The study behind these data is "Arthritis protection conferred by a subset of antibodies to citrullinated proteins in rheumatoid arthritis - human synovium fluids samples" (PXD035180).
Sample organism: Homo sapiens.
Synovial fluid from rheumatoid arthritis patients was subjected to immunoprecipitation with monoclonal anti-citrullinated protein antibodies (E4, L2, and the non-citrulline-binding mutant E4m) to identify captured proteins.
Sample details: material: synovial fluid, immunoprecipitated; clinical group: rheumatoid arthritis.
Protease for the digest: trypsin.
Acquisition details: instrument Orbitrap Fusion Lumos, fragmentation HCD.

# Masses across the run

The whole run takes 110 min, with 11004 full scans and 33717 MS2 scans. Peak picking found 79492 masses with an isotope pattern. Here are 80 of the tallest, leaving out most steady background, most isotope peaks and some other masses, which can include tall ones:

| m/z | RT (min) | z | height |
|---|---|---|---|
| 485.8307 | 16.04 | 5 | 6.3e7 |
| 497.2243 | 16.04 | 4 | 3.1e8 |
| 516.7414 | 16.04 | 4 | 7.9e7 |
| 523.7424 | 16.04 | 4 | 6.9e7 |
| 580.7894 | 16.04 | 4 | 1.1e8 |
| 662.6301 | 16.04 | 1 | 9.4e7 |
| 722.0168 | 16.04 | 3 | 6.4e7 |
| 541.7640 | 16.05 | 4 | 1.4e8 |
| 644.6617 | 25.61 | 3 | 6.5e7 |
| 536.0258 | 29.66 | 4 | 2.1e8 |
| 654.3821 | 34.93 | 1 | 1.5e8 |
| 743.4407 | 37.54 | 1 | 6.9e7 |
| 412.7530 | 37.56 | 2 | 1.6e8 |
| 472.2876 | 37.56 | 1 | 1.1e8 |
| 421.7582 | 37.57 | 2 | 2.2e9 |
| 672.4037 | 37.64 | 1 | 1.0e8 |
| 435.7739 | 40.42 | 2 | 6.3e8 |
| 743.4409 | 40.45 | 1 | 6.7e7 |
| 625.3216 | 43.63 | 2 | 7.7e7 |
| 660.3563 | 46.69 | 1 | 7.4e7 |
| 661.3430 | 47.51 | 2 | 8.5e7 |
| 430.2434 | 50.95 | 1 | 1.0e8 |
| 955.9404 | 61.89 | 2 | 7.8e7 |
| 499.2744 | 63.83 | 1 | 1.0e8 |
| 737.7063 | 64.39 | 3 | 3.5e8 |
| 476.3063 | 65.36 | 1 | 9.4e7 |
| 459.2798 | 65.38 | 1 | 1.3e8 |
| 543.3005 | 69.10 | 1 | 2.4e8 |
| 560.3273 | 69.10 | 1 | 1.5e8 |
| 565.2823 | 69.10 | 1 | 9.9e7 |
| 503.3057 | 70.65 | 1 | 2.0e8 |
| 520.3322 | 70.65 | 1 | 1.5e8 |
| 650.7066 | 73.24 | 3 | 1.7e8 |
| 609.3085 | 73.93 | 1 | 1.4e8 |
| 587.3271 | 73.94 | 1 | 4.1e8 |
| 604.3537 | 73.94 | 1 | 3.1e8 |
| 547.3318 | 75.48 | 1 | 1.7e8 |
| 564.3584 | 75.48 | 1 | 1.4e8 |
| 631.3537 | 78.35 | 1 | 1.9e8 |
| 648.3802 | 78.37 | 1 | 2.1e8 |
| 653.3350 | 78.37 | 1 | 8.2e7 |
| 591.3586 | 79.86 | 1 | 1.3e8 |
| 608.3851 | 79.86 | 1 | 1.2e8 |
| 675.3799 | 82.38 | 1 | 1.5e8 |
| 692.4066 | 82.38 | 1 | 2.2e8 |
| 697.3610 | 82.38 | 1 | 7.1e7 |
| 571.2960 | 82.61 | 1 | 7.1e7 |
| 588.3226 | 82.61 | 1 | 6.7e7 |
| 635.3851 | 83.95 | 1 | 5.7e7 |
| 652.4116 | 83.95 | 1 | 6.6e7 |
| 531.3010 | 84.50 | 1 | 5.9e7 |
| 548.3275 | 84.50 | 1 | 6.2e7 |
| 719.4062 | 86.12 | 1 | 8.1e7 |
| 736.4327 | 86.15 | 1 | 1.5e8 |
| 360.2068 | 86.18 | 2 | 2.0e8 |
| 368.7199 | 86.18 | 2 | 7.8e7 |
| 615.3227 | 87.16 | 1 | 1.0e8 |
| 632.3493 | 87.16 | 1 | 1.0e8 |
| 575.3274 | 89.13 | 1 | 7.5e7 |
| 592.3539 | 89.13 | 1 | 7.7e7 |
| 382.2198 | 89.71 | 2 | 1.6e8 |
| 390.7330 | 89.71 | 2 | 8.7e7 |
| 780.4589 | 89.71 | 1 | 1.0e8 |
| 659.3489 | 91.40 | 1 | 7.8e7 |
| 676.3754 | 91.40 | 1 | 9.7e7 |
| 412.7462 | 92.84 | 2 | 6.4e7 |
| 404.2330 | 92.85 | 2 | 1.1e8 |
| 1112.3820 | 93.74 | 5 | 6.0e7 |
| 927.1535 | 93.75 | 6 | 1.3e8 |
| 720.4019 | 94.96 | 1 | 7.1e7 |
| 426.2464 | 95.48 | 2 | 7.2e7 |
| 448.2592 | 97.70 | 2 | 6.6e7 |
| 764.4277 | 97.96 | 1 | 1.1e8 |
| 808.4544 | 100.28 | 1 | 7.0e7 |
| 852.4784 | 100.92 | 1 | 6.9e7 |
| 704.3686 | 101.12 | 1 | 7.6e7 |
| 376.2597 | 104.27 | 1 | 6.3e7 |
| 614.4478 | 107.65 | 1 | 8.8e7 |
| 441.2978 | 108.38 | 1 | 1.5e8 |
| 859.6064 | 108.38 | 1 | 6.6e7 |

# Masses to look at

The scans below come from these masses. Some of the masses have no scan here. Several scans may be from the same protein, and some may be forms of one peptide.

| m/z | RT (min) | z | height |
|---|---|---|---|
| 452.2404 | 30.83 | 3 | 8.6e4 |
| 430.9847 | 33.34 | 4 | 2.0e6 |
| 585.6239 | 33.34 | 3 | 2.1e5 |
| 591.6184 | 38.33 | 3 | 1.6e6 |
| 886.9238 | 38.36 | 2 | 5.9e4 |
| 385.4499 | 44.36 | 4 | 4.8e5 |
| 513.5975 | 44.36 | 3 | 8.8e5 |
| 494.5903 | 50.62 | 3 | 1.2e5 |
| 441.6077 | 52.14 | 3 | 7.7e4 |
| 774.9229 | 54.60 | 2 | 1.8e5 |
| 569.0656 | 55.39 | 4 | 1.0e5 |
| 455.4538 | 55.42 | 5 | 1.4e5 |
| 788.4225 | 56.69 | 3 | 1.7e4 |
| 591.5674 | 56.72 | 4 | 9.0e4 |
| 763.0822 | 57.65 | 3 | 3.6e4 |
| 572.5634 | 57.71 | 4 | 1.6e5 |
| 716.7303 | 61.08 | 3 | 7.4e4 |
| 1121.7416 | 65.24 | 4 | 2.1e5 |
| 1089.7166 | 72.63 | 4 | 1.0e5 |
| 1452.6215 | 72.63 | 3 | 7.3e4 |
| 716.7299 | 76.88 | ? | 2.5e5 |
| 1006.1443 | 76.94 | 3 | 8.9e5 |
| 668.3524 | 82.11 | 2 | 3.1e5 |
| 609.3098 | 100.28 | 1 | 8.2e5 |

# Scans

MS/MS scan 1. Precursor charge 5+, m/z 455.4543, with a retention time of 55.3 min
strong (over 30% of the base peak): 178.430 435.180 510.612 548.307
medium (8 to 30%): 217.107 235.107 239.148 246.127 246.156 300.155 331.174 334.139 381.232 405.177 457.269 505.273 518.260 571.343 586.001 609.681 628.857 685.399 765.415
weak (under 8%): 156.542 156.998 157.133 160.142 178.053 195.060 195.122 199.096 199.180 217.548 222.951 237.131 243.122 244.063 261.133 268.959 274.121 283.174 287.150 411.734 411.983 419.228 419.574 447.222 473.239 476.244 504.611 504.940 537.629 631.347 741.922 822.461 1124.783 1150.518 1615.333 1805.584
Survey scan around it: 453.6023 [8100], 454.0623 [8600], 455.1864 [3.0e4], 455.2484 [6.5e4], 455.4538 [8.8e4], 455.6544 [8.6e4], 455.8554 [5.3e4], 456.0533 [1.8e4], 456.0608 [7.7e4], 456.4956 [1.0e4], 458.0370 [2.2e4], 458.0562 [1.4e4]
Interpreted peaks: 246.16 -> y2 +AR, 476.24 -> y4 +TE, 571.34 -> y10²⁺, 381.23 -> y10³⁺, 628.86 -> y11²⁺ +D, 419.57 -> y11³⁺, 685.40 -> y12²⁺ +L, 457.27 -> y12³⁺, 765.42 -> y13²⁺ +C[Carbamidomethyl], 510.61 -> y13³⁺, 548.31 -> y14³⁺ +L, 586.00 -> y15³⁺ +L, 609.68 -> y16³⁺ +A, 300.16 -> b3 +LAD, 447.22 -> b4 +F, 518.26 -> b5 +A, 631.35 -> b6 +L, 157.13 -> a2, 419.23 -> a4, 246.13 -> internal LC[Carbamidomethyl]-CO, 274.12 -> internal LC[Carbamidomethyl], 334.14 -> internal ADF, 405.18 -> internal ADFA
Candidate: LADFALLC[Carbamidomethyl]LDGKRKPVTEAR (confident)
Source protein: Lactotransferrin (LTF, P02788)

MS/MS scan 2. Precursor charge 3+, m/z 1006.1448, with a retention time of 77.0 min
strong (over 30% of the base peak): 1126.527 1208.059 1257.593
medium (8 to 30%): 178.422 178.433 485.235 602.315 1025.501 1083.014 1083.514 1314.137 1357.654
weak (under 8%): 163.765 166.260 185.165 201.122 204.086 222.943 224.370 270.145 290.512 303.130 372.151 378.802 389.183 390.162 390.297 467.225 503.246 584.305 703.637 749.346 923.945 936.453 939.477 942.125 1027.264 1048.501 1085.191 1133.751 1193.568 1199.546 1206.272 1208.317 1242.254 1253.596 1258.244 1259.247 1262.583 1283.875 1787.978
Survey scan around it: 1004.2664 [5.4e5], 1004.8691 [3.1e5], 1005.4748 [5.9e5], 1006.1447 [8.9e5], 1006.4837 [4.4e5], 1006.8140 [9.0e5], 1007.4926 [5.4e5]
Interpreted peaks: 939.48 -> y15²⁺, 1025.50 -> y17²⁺ +GN[Deamidated], 1083.01 -> y18²⁺ +D, 1126.53 -> y19²⁺ +S, 1208.06 -> y20²⁺ +Y, 1257.59 -> y21²⁺ +V, 1314.14 -> y22²⁺ +L, 1357.65 -> y23²⁺ +S, 303.13 -> b3 +SSQ, 390.16 -> b4 +S, 503.25 -> b5 +L, 602.32 -> b6 +V, 1199.55 -> y20-NH3²⁺, 372.15 -> b4-H2O, 485.24 -> b5-H2O, 584.31 -> b6-H2O, 201.12 -> internal SL, 467.23 -> internal PGQSP, 1083.51 -> y18²⁺ 13C
Candidate: SSQSLVYSDGN[Deamidated]TYLNWFQQRPGQSPR (fairly confident)
Source protein: Immunoglobulin kappa variable 2-30 (IGKV2-30, P06310) (or a close relative)

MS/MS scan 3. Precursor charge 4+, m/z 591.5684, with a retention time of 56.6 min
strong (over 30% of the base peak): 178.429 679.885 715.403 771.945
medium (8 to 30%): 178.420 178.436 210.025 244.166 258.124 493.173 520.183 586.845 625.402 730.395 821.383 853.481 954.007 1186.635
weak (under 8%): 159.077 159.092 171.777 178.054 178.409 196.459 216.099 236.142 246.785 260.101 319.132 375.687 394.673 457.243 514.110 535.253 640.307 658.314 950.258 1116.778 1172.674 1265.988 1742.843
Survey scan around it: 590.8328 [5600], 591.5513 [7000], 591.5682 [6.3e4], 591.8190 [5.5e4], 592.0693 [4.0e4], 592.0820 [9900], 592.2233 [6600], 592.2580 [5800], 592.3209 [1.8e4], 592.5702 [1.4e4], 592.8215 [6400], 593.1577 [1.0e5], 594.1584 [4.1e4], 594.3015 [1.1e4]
Interpreted peaks: 244.17 -> y2 +PK, 625.40 -> y6, 1172.67 -> y10, 586.85 -> y10²⁺, 679.89 -> y11²⁺ +W, 715.40 -> y12²⁺ +A, 771.95 -> y13²⁺ +L, 853.48 -> y14²⁺ +Y, 954.01 -> y16²⁺ +SN, 159.08 -> b2 +AS, 457.24 -> b5 +QGI, 658.31 -> b7 +SN, 821.38 -> b8 +Y, 640.31 -> b7-H2O, 216.10 -> internal SQ, 258.12 -> internal AW, 159.09 -> W immonium
Candidate: ASQGISNYLAWYQQKPGKVPK (fairly confident)
Source protein: Immunoglobulin kappa variable 1-27 (IGKV1-27, A0A075B6S5)

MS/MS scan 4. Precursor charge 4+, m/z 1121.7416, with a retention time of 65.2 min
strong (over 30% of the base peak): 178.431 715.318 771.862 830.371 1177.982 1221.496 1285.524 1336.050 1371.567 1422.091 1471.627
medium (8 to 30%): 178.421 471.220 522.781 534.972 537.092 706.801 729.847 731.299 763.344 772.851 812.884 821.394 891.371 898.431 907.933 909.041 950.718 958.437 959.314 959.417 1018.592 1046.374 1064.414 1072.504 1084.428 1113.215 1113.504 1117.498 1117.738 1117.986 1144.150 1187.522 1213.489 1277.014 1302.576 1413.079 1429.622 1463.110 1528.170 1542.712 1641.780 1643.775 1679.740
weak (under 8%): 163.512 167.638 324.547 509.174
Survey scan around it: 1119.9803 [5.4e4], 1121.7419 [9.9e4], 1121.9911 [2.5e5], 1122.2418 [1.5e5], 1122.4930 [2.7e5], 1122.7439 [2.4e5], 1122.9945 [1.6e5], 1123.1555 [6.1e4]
Interpreted peaks: 1064.41 -> y17²⁺, 1177.98 -> y19²⁺ +NI, 1221.50 -> y20²⁺ +S, 1285.52 -> y21²⁺ +Q, 1336.05 -> y22²⁺ +T, 1371.57 -> y23²⁺ +A, 1422.09 -> y24²⁺ +T, 1471.63 -> y25²⁺ +V, 1528.17 -> y26²⁺ +I, 731.30 -> b6, 830.37 -> b7 +V, 959.42 -> b8 +E, 1072.50 -> b9 +L, 1187.52 -> b10 +D, 1429.62 -> b12 +NQ, 715.32 -> b12²⁺, 1542.71 -> b13 +I, 771.86 -> b13²⁺, 1641.78 -> b14 +V, 821.39 -> b14²⁺, 1277.01 -> y21-NH3²⁺, 1413.08 -> y24-H2O²⁺, 1463.11 -> y25-NH3²⁺, 706.80 -> b12-NH3²⁺, 763.34 -> b13-NH3²⁺, 812.88 -> b14-NH3²⁺, 898.43 -> b16-H2O²⁺, 471.22 -> internal LDNQ
Candidate: KC[Carbamidomethyl]DPTEVELDNQIVTATQSNIC[Carbamidomethyl]DEDSATETC[Carbamidomethyl]YTYDRNK (fairly confident)
Source protein: Immunoglobulin J chain (JCHAIN, P01591)

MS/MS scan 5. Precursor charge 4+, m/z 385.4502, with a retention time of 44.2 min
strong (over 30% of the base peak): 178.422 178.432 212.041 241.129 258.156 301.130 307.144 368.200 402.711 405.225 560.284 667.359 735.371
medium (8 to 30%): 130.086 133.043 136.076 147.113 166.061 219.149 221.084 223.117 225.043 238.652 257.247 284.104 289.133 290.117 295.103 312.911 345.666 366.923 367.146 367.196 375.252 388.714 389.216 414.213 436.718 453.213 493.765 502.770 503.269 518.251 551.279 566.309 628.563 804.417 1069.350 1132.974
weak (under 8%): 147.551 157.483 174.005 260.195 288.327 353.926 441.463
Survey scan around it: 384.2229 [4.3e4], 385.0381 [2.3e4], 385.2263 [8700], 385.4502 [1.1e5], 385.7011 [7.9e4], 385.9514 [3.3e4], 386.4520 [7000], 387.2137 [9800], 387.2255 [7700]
Interpreted peaks: 147.11 -> y1 +K, 307.14 -> y2 +C[Carbamidomethyl], 735.37 -> y6, 436.72 -> y7²⁺ +H, 518.25 -> y8²⁺ +Y, 258.16 -> b2 +TR, 405.23 -> b3 +F, 667.36 -> b5 +VY, 804.42 -> b6 +H, 402.71 -> b6²⁺, 502.77 -> b8²⁺ +LS, 560.28 -> b9²⁺ +D, 130.09 -> y1-NH3, 289.13 -> y2-H2O, 290.12 -> y2-NH3, 241.13 -> b2-NH3, 493.77 -> b8-H2O²⁺, 551.28 -> b9-H2O²⁺, 301.13 -> internal YH, 414.21 -> internal YHL, 453.21 -> internal HLSD, 566.31 -> internal RFVY, 133.04 -> C(cam) immonium, 136.08 -> Y immonium, 503.27 -> b8²⁺ 13C
Candidate: TRFVYHLSDLC[Carbamidomethyl]K (confident)
Source protein: Immunoglobulin J chain (JCHAIN, P01591)

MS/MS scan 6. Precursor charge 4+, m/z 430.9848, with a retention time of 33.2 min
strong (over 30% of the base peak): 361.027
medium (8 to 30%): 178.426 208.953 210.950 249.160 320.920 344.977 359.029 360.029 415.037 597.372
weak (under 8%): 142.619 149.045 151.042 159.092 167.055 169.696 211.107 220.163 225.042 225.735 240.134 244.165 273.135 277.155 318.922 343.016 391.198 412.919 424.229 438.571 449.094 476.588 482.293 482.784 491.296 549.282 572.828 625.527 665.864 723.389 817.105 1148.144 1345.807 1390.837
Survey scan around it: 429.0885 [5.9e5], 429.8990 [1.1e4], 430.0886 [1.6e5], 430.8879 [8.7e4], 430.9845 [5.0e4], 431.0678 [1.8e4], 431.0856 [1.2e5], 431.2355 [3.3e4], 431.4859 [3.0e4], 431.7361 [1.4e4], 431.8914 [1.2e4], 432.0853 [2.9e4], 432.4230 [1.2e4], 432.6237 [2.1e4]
Interpreted peaks: 244.17 -> y2 +PK, 597.37 -> y6, 491.30 -> y9²⁺ +QQK, 572.83 -> y10²⁺ +Y, 665.86 -> y11²⁺ +W, 277.16 -> b2 +YL, 391.20 -> b3 +N, 482.78 -> y9-NH3²⁺, 249.16 -> a2, 159.09 -> W immonium
Candidate: YLNWYQQKPGKAPK (fairly confident)
Source protein: Immunoglobulin kappa variable 1-39 (IGKV1-39, P01597) (or a close relative)

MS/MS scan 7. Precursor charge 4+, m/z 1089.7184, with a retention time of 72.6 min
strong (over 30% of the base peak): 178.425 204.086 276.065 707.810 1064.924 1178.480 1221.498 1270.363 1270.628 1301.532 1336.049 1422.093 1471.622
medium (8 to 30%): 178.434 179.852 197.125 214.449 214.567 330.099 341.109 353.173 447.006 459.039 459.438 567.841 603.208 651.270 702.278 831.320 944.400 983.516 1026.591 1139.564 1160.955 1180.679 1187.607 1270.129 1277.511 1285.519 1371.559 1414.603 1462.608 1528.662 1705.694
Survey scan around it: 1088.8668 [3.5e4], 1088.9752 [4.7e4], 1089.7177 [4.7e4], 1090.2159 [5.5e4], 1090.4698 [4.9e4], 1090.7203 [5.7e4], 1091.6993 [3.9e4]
Against scan 4, this peptide measures about 128.09 Da lighter. Shared peaks include scan 4's y20²⁺, y21²⁺, y22²⁺, y23²⁺, y24²⁺ and y25²⁺. Shifted by that mass: scan 4's b6 to 603.21 (b5 here), b7 to 702.28 (b6 here), b8 to 831.32 (b7 here), b9 to 944.40 (b8 here), b12 to 1301.53 (b11 here).
Interpreted peaks: 1221.50 -> y20²⁺, 1285.52 -> y21²⁺ +Q, 1336.05 -> y22²⁺ +T, 1371.56 -> y23²⁺ +A, 1422.09 -> y24²⁺ +T, 1471.62 -> y25²⁺ +V, 276.07 -> b2 +C[Carbamidomethyl]D, 603.21 -> b5 +PTE, 702.28 -> b6 +V, 831.32 -> b7 +E, 944.40 -> b8 +L, 1301.53 -> b11 +DNQ, 1414.60 -> b12 +I, 1705.69 -> y14-H2O, 1462.61 -> y25-H2O²⁺
Candidate: C[Carbamidomethyl]DPTEVELDNQIVTATQSNIC[Carbamidomethyl]DEDSATETC[Carbamidomethyl]YTYDRNK (fairly confident)
Source protein: Immunoglobulin J chain (JCHAIN, P01591)

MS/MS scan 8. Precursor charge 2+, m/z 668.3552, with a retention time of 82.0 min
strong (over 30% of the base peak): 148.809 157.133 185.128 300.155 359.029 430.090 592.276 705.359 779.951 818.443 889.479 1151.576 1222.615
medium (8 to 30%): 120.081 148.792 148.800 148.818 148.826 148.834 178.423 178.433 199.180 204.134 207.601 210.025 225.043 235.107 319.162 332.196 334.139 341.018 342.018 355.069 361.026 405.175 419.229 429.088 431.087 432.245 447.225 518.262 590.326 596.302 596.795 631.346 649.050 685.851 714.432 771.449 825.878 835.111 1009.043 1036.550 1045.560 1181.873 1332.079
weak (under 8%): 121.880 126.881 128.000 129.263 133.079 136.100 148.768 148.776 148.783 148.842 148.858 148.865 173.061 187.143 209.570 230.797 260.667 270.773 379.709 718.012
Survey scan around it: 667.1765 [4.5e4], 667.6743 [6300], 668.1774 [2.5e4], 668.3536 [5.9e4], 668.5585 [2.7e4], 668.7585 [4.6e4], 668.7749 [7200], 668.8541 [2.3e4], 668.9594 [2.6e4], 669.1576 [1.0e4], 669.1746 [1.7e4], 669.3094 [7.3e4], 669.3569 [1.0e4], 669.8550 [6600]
Relative to scan 1, the neutral mass is about 937.54 Da lighter. Recurring here: that scan's b3, b4, b5 and b6.
Interpreted peaks: 204.13 -> y2 +GK, 319.16 -> y3 +D, 432.25 -> y4 +L, 592.28 -> y5 +C[Carbamidomethyl], 705.36 -> y6 +L, 818.44 -> y7 +L, 889.48 -> y8 +A, 1036.55 -> y9 +F, 1151.58 -> y10 +D, 1222.62 -> y11 +A, 185.13 -> b2 +LA, 300.16 -> b3 +D, 447.23 -> b4 +F, 518.26 -> b5 +A, 631.35 -> b6 +L, 157.13 -> a2, 419.23 -> a4, 332.20 -> internal FAL, 334.14 -> internal ADF, 405.18 -> internal ADFA, 120.08 -> F immonium
Candidate: LADFALLC[Carbamidomethyl]LDGK (confident)
Source protein: Lactotransferrin (LTF, P02788)

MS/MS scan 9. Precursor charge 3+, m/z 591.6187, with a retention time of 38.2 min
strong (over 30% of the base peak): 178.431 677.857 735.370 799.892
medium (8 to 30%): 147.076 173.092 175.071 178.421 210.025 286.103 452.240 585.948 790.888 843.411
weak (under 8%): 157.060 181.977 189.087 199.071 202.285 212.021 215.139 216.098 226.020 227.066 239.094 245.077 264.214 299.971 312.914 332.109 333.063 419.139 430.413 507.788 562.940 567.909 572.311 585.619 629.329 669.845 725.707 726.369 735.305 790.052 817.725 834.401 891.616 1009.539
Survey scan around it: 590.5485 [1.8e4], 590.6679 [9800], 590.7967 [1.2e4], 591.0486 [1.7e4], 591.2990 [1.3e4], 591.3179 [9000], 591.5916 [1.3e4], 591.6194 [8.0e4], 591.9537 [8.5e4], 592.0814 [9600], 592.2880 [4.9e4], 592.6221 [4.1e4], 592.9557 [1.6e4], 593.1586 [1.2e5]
Interpreted peaks: 507.79 -> y8²⁺, 572.31 -> y9²⁺ +E, 629.33 -> y10²⁺ +N, 677.86 -> y11²⁺ +P, 735.37 -> y12²⁺ +D, 799.89 -> y13²⁺ +E, 843.41 -> y14²⁺ +S, 175.07 -> b2 +SS, 419.14 -> b4 +ED, 726.37 -> y12-H2O²⁺, 790.89 -> y13-H2O²⁺, 834.40 -> y14-H2O²⁺, 157.06 -> b2-H2O, 286.10 -> b3-H2O, 147.08 -> a2, 585.62 -> prec-H2O³⁺, 585.95 -> prec-NH3³⁺, 227.07 -> internal ED-H2O, 245.08 -> internal ED, 332.11 -> internal SED
Candidate: SSEDPNEDIVERNIR (confident)
Source protein: Immunoglobulin J chain (JCHAIN, P01591)

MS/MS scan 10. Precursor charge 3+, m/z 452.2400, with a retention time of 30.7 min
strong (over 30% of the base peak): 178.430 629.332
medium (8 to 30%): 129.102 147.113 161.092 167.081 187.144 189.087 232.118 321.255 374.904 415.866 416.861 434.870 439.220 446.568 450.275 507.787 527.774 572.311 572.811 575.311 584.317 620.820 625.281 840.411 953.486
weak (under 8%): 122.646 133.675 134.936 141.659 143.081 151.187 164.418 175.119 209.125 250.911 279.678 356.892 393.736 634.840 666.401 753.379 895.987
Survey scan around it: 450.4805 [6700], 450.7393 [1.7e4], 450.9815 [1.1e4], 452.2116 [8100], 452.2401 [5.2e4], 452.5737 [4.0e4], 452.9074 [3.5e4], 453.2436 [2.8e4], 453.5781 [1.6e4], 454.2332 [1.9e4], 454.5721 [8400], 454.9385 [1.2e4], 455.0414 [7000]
Compared with scan 9, the neutral mass is about 418.14 Da lighter. Shared peaks include that scan's y8²⁺, y9²⁺ and y10²⁺.
Interpreted peaks: 175.12 -> y1 +R, 279.68 -> y4²⁺ +RNI, 393.74 -> y6²⁺ +VE, 450.28 -> y7²⁺ +I, 507.79 -> y8²⁺ +D, 572.31 -> y9²⁺ +E, 629.33 -> y10²⁺ +N, 953.49 -> b8, 620.82 -> y10-NH3²⁺, 446.57 -> prec-NH3³⁺, 572.81 -> y9²⁺ 13C
Candidate: PNEDIVERNIR (confident)
Source protein: Immunoglobulin J chain (JCHAIN, P01591)

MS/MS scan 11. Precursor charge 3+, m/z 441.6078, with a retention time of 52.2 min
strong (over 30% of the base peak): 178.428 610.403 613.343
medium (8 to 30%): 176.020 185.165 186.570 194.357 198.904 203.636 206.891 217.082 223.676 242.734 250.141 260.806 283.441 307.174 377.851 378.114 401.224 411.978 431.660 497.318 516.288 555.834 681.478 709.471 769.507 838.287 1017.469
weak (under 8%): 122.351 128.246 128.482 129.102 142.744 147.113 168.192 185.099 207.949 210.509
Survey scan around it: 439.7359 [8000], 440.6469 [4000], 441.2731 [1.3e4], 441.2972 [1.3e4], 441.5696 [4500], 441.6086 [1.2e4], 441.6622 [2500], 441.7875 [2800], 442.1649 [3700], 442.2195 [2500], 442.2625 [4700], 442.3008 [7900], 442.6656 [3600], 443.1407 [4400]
Interpreted peaks: 516.29 -> y4, 613.34 -> y5 +P, 307.17 -> y5²⁺, 497.32 -> b4, 610.40 -> b5 +I, 709.47 -> b6 +V, 681.48 -> a6
Candidate: NIRIIVPLNNR with an M+1 precursor (fairly confident)
Source protein: Immunoglobulin J chain (JCHAIN, P01591)

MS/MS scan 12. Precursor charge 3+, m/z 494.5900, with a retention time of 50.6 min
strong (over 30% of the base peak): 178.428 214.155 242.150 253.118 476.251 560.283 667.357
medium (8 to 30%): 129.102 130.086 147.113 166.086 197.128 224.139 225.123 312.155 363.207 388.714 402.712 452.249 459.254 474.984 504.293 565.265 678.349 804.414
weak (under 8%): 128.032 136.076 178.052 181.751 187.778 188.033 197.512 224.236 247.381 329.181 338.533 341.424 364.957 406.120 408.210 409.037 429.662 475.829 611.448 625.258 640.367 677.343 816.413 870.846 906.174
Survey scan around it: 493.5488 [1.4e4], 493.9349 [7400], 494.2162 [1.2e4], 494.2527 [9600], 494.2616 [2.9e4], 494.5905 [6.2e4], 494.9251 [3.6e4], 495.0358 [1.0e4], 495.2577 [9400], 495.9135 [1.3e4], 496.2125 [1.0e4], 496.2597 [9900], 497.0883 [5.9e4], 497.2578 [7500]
Compared with scan 5, this peptide measures about 57.02 Da lighter. Shared peaks include that scan's b5, b6, b6²⁺, b9²⁺ and y1. Shifted by that mass, divided by the ion's charge: scan 5's y6 to 678.35, y7²⁺ to 408.21.
Interpreted peaks: 147.11 -> y1 +K, 363.21 -> y3 +LC, 565.27 -> y5 +SD, 678.35 -> y6 +L, 408.21 -> y7²⁺ +H, 504.29 -> b4, 667.36 -> b5 +Y, 804.41 -> b6 +H, 402.71 -> b6²⁺, 459.25 -> b7²⁺ +L, 560.28 -> b9²⁺ +SD, 129.10 -> y1-H2O, 130.09 -> y1-NH3, 136.08 -> Y immonium
Candidate: TRFVYHLSDLCK (confident)
Source protein: Immunoglobulin J chain (JCHAIN, P01591)

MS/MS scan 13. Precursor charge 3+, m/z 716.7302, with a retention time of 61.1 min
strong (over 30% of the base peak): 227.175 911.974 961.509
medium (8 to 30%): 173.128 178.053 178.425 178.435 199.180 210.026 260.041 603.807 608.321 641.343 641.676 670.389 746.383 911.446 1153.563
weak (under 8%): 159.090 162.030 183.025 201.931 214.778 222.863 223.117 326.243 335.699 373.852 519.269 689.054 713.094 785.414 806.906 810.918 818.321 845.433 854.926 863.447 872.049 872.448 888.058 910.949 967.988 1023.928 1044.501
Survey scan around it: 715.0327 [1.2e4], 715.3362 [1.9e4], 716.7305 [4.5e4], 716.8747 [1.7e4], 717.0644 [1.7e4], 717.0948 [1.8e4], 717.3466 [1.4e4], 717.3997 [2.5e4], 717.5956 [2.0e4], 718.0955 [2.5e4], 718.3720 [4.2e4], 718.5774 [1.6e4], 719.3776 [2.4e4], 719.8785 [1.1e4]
Interpreted peaks: 670.39 -> y6, 335.70 -> y6²⁺, 785.41 -> y7 +D, 872.45 -> y8 +S, 806.91 -> y14²⁺, 863.45 -> y15²⁺ +L, 911.97 -> y16²⁺ +P, 608.32 -> y16³⁺, 961.51 -> y17²⁺ +V, 641.34 -> y17³⁺, 227.18 -> b2 +II, 326.24 -> b3 +V, 199.18 -> a2, 641.68 -> y17³⁺ 13C
Candidate: IIVPLNNRENISDPTSPLR (fairly confident)
Source protein: Immunoglobulin J chain (JCHAIN, P01591)

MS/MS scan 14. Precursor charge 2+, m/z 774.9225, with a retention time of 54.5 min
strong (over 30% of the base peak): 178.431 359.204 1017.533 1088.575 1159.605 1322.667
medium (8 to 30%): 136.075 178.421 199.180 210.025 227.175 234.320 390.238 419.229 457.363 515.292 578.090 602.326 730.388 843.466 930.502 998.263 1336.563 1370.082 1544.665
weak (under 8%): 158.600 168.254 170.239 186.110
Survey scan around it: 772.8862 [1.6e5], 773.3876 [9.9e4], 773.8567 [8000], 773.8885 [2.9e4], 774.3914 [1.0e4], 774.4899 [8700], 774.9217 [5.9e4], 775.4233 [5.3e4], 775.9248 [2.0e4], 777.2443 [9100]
Interpreted peaks: 359.20 -> y3 +PSR, 515.29 -> y5 +GV, 602.33 -> y6 +S, 730.39 -> y7 +Q, 843.47 -> y8 +L, 930.50 -> y9 +S, 1017.53 -> y10 +S, 1088.58 -> y11 +A, 1159.61 -> y12 +A, 1322.67 -> y13 +Y, 227.18 -> b2 +LI, 390.24 -> b3 +Y, 199.18 -> a2, 419.23 -> internal IYAA, 136.08 -> Y immonium
Candidate: LIYAASSLQSGVPSR (confident)
Source protein: Immunoglobulin kappa variable 1-39 (IGKV1-39, P01597) (or a close relative)

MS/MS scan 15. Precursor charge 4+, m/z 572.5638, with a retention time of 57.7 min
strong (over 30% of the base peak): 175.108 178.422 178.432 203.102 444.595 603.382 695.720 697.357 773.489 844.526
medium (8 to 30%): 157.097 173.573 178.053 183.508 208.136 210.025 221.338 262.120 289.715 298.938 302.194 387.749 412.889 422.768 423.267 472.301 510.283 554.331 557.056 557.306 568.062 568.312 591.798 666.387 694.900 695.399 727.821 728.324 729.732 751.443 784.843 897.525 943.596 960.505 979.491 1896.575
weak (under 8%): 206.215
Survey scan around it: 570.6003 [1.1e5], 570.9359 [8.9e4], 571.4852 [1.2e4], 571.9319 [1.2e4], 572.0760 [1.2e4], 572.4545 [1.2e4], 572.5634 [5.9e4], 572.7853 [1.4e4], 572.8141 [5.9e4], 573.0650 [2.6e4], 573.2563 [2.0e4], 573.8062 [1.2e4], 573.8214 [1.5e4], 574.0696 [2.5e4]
Interpreted peaks: 603.38 -> y5, 302.19 -> y5²⁺, 773.49 -> y7 +GI, 844.53 -> y8 +A, 422.77 -> y8²⁺, 943.60 -> y9 +V, 472.30 -> y9²⁺, 666.39 -> y12²⁺ +PQY, 444.60 -> y12³⁺, 694.90 -> y13²⁺ +G, 751.44 -> y14²⁺ +L, 695.72 -> y18³⁺, 203.10 -> b2 +TT, 175.11 -> a2, 568.06 -> prec-H2O⁴⁺, 568.31 -> prec-NH3⁴⁺, 423.27 -> y8²⁺ 13C, 695.40 -> y13²⁺ 13C
Candidate: TTYEKYLGPQYVAGITNLKK (fairly confident)
Source protein: Lactotransferrin (LTF, P02788)

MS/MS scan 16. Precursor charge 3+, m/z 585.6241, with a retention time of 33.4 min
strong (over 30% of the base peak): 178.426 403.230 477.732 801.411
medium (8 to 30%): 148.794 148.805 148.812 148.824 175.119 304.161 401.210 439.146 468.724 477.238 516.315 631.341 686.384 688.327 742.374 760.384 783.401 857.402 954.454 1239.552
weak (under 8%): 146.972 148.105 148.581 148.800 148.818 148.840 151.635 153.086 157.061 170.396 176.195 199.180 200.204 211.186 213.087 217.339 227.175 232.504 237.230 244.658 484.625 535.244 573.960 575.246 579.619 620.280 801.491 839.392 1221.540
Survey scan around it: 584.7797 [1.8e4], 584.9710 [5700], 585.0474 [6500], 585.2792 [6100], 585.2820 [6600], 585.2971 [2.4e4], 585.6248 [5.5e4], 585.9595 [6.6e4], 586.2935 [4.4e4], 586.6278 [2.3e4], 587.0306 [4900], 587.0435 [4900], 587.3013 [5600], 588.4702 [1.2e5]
Interpreted peaks: 175.12 -> y1 +R, 304.16 -> y2 +E, 403.23 -> y3 +V, 516.32 -> y4 +I, 631.34 -> y5 +D, 760.38 -> y6 +E, 857.40 -> y7 +N[Ammonia-loss], 954.45 -> y8 +P, 477.73 -> y8²⁺, 535.24 -> y9²⁺ +D, 227.18 -> b2 +II, 686.38 -> b6, 801.41 -> b7 +D, 401.21 -> b7²⁺, 1239.55 -> b11, 620.28 -> b11²⁺, 742.37 -> y6-H2O, 839.39 -> y7-H2O, 468.72 -> y8-H2O²⁺, 783.40 -> b7-H2O, 1221.54 -> b11-H2O, 199.18 -> a2, 579.62 -> prec-H2O³⁺, 213.09 -> internal DP, 439.15 -> internal EDPN[Ammonia-loss]
Candidate: IIRSSEDPN[Ammonia-loss]EDIVER (leaning)
Source protein: Immunoglobulin J chain (JCHAIN, P01591), if the peptide is right

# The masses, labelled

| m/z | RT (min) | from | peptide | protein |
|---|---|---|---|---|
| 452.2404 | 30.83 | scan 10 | PNEDIVERNIR | JCHAIN |
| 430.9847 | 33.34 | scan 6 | YLNWYQQKPGKAPK | IGKV1-39 (or a close relative) |
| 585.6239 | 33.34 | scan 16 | IIRSSEDPN[Ammonia-loss]EDIVER (uncertain) | JCHAIN, if the peptide is right |
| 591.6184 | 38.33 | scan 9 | SSEDPNEDIVERNIR | JCHAIN |
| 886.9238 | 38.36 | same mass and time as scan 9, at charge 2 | SSEDPNEDIVERNIR | JCHAIN |
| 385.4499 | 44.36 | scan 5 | TRFVYHLSDLC[Carbamidomethyl]K | JCHAIN |
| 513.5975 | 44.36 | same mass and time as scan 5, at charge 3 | TRFVYHLSDLC[Carbamidomethyl]K | JCHAIN |
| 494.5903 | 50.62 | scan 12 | TRFVYHLSDLCK | JCHAIN |
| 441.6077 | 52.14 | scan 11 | NIRIIVPLNNR with an M+1 precursor | JCHAIN |
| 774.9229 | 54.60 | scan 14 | LIYAASSLQSGVPSR | IGKV1-39 (or a close relative) |
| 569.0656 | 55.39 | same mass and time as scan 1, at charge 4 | LADFALLC[Carbamidomethyl]LDGKRKPVTEAR | LTF |
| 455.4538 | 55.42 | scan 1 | LADFALLC[Carbamidomethyl]LDGKRKPVTEAR | LTF |
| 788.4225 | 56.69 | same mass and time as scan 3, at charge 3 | ASQGISNYLAWYQQKPGKVPK | IGKV1-27 |
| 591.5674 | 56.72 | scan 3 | ASQGISNYLAWYQQKPGKVPK | IGKV1-27 |
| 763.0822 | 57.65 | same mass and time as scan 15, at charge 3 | TTYEKYLGPQYVAGITNLKK | LTF |
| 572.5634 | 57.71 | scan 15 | TTYEKYLGPQYVAGITNLKK | LTF |
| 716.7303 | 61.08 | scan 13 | IIVPLNNRENISDPTSPLR | JCHAIN |
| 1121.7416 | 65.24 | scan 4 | KC[Carbamidomethyl]DPTEVELDNQIVTATQSNIC[Carbamidomethyl]DEDSATETC[Carbamidomethyl]YTYDRNK | JCHAIN |
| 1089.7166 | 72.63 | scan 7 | C[Carbamidomethyl]DPTEVELDNQIVTATQSNIC[Carbamidomethyl]DEDSATETC[Carbamidomethyl]YTYDRNK | JCHAIN |
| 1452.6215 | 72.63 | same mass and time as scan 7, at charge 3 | C[Carbamidomethyl]DPTEVELDNQIVTATQSNIC[Carbamidomethyl]DEDSATETC[Carbamidomethyl]YTYDRNK | JCHAIN |
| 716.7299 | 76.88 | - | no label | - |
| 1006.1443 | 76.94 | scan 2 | SSQSLVYSDGN[Deamidated]TYLNWFQQRPGQSPR | IGKV2-30 (or a close relative) |
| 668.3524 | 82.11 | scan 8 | LADFALLC[Carbamidomethyl]LDGK | LTF |
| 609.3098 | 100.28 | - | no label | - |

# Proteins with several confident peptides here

- Scans 1, 8 and 15: 3 peptides of Lactotransferrin (LTF, P02788). These scans cover residues 587-606 and 676-695 of its 710 residues.
- Scans 4, 5, 7, 9, 10, 11, 12 and 13: 7 peptides of Immunoglobulin J chain (JCHAIN, P01591). These scans cover residues 47-130 of its 159 residues. Scan 16 may belong here too.
- Scans 6 and 14: 2 peptides of Immunoglobulin kappa variable 1-39 (IGKV1-39, P01597). These scans cover residues 54-67 and 69-83 of its 117 residues. Each could also come from a close relative.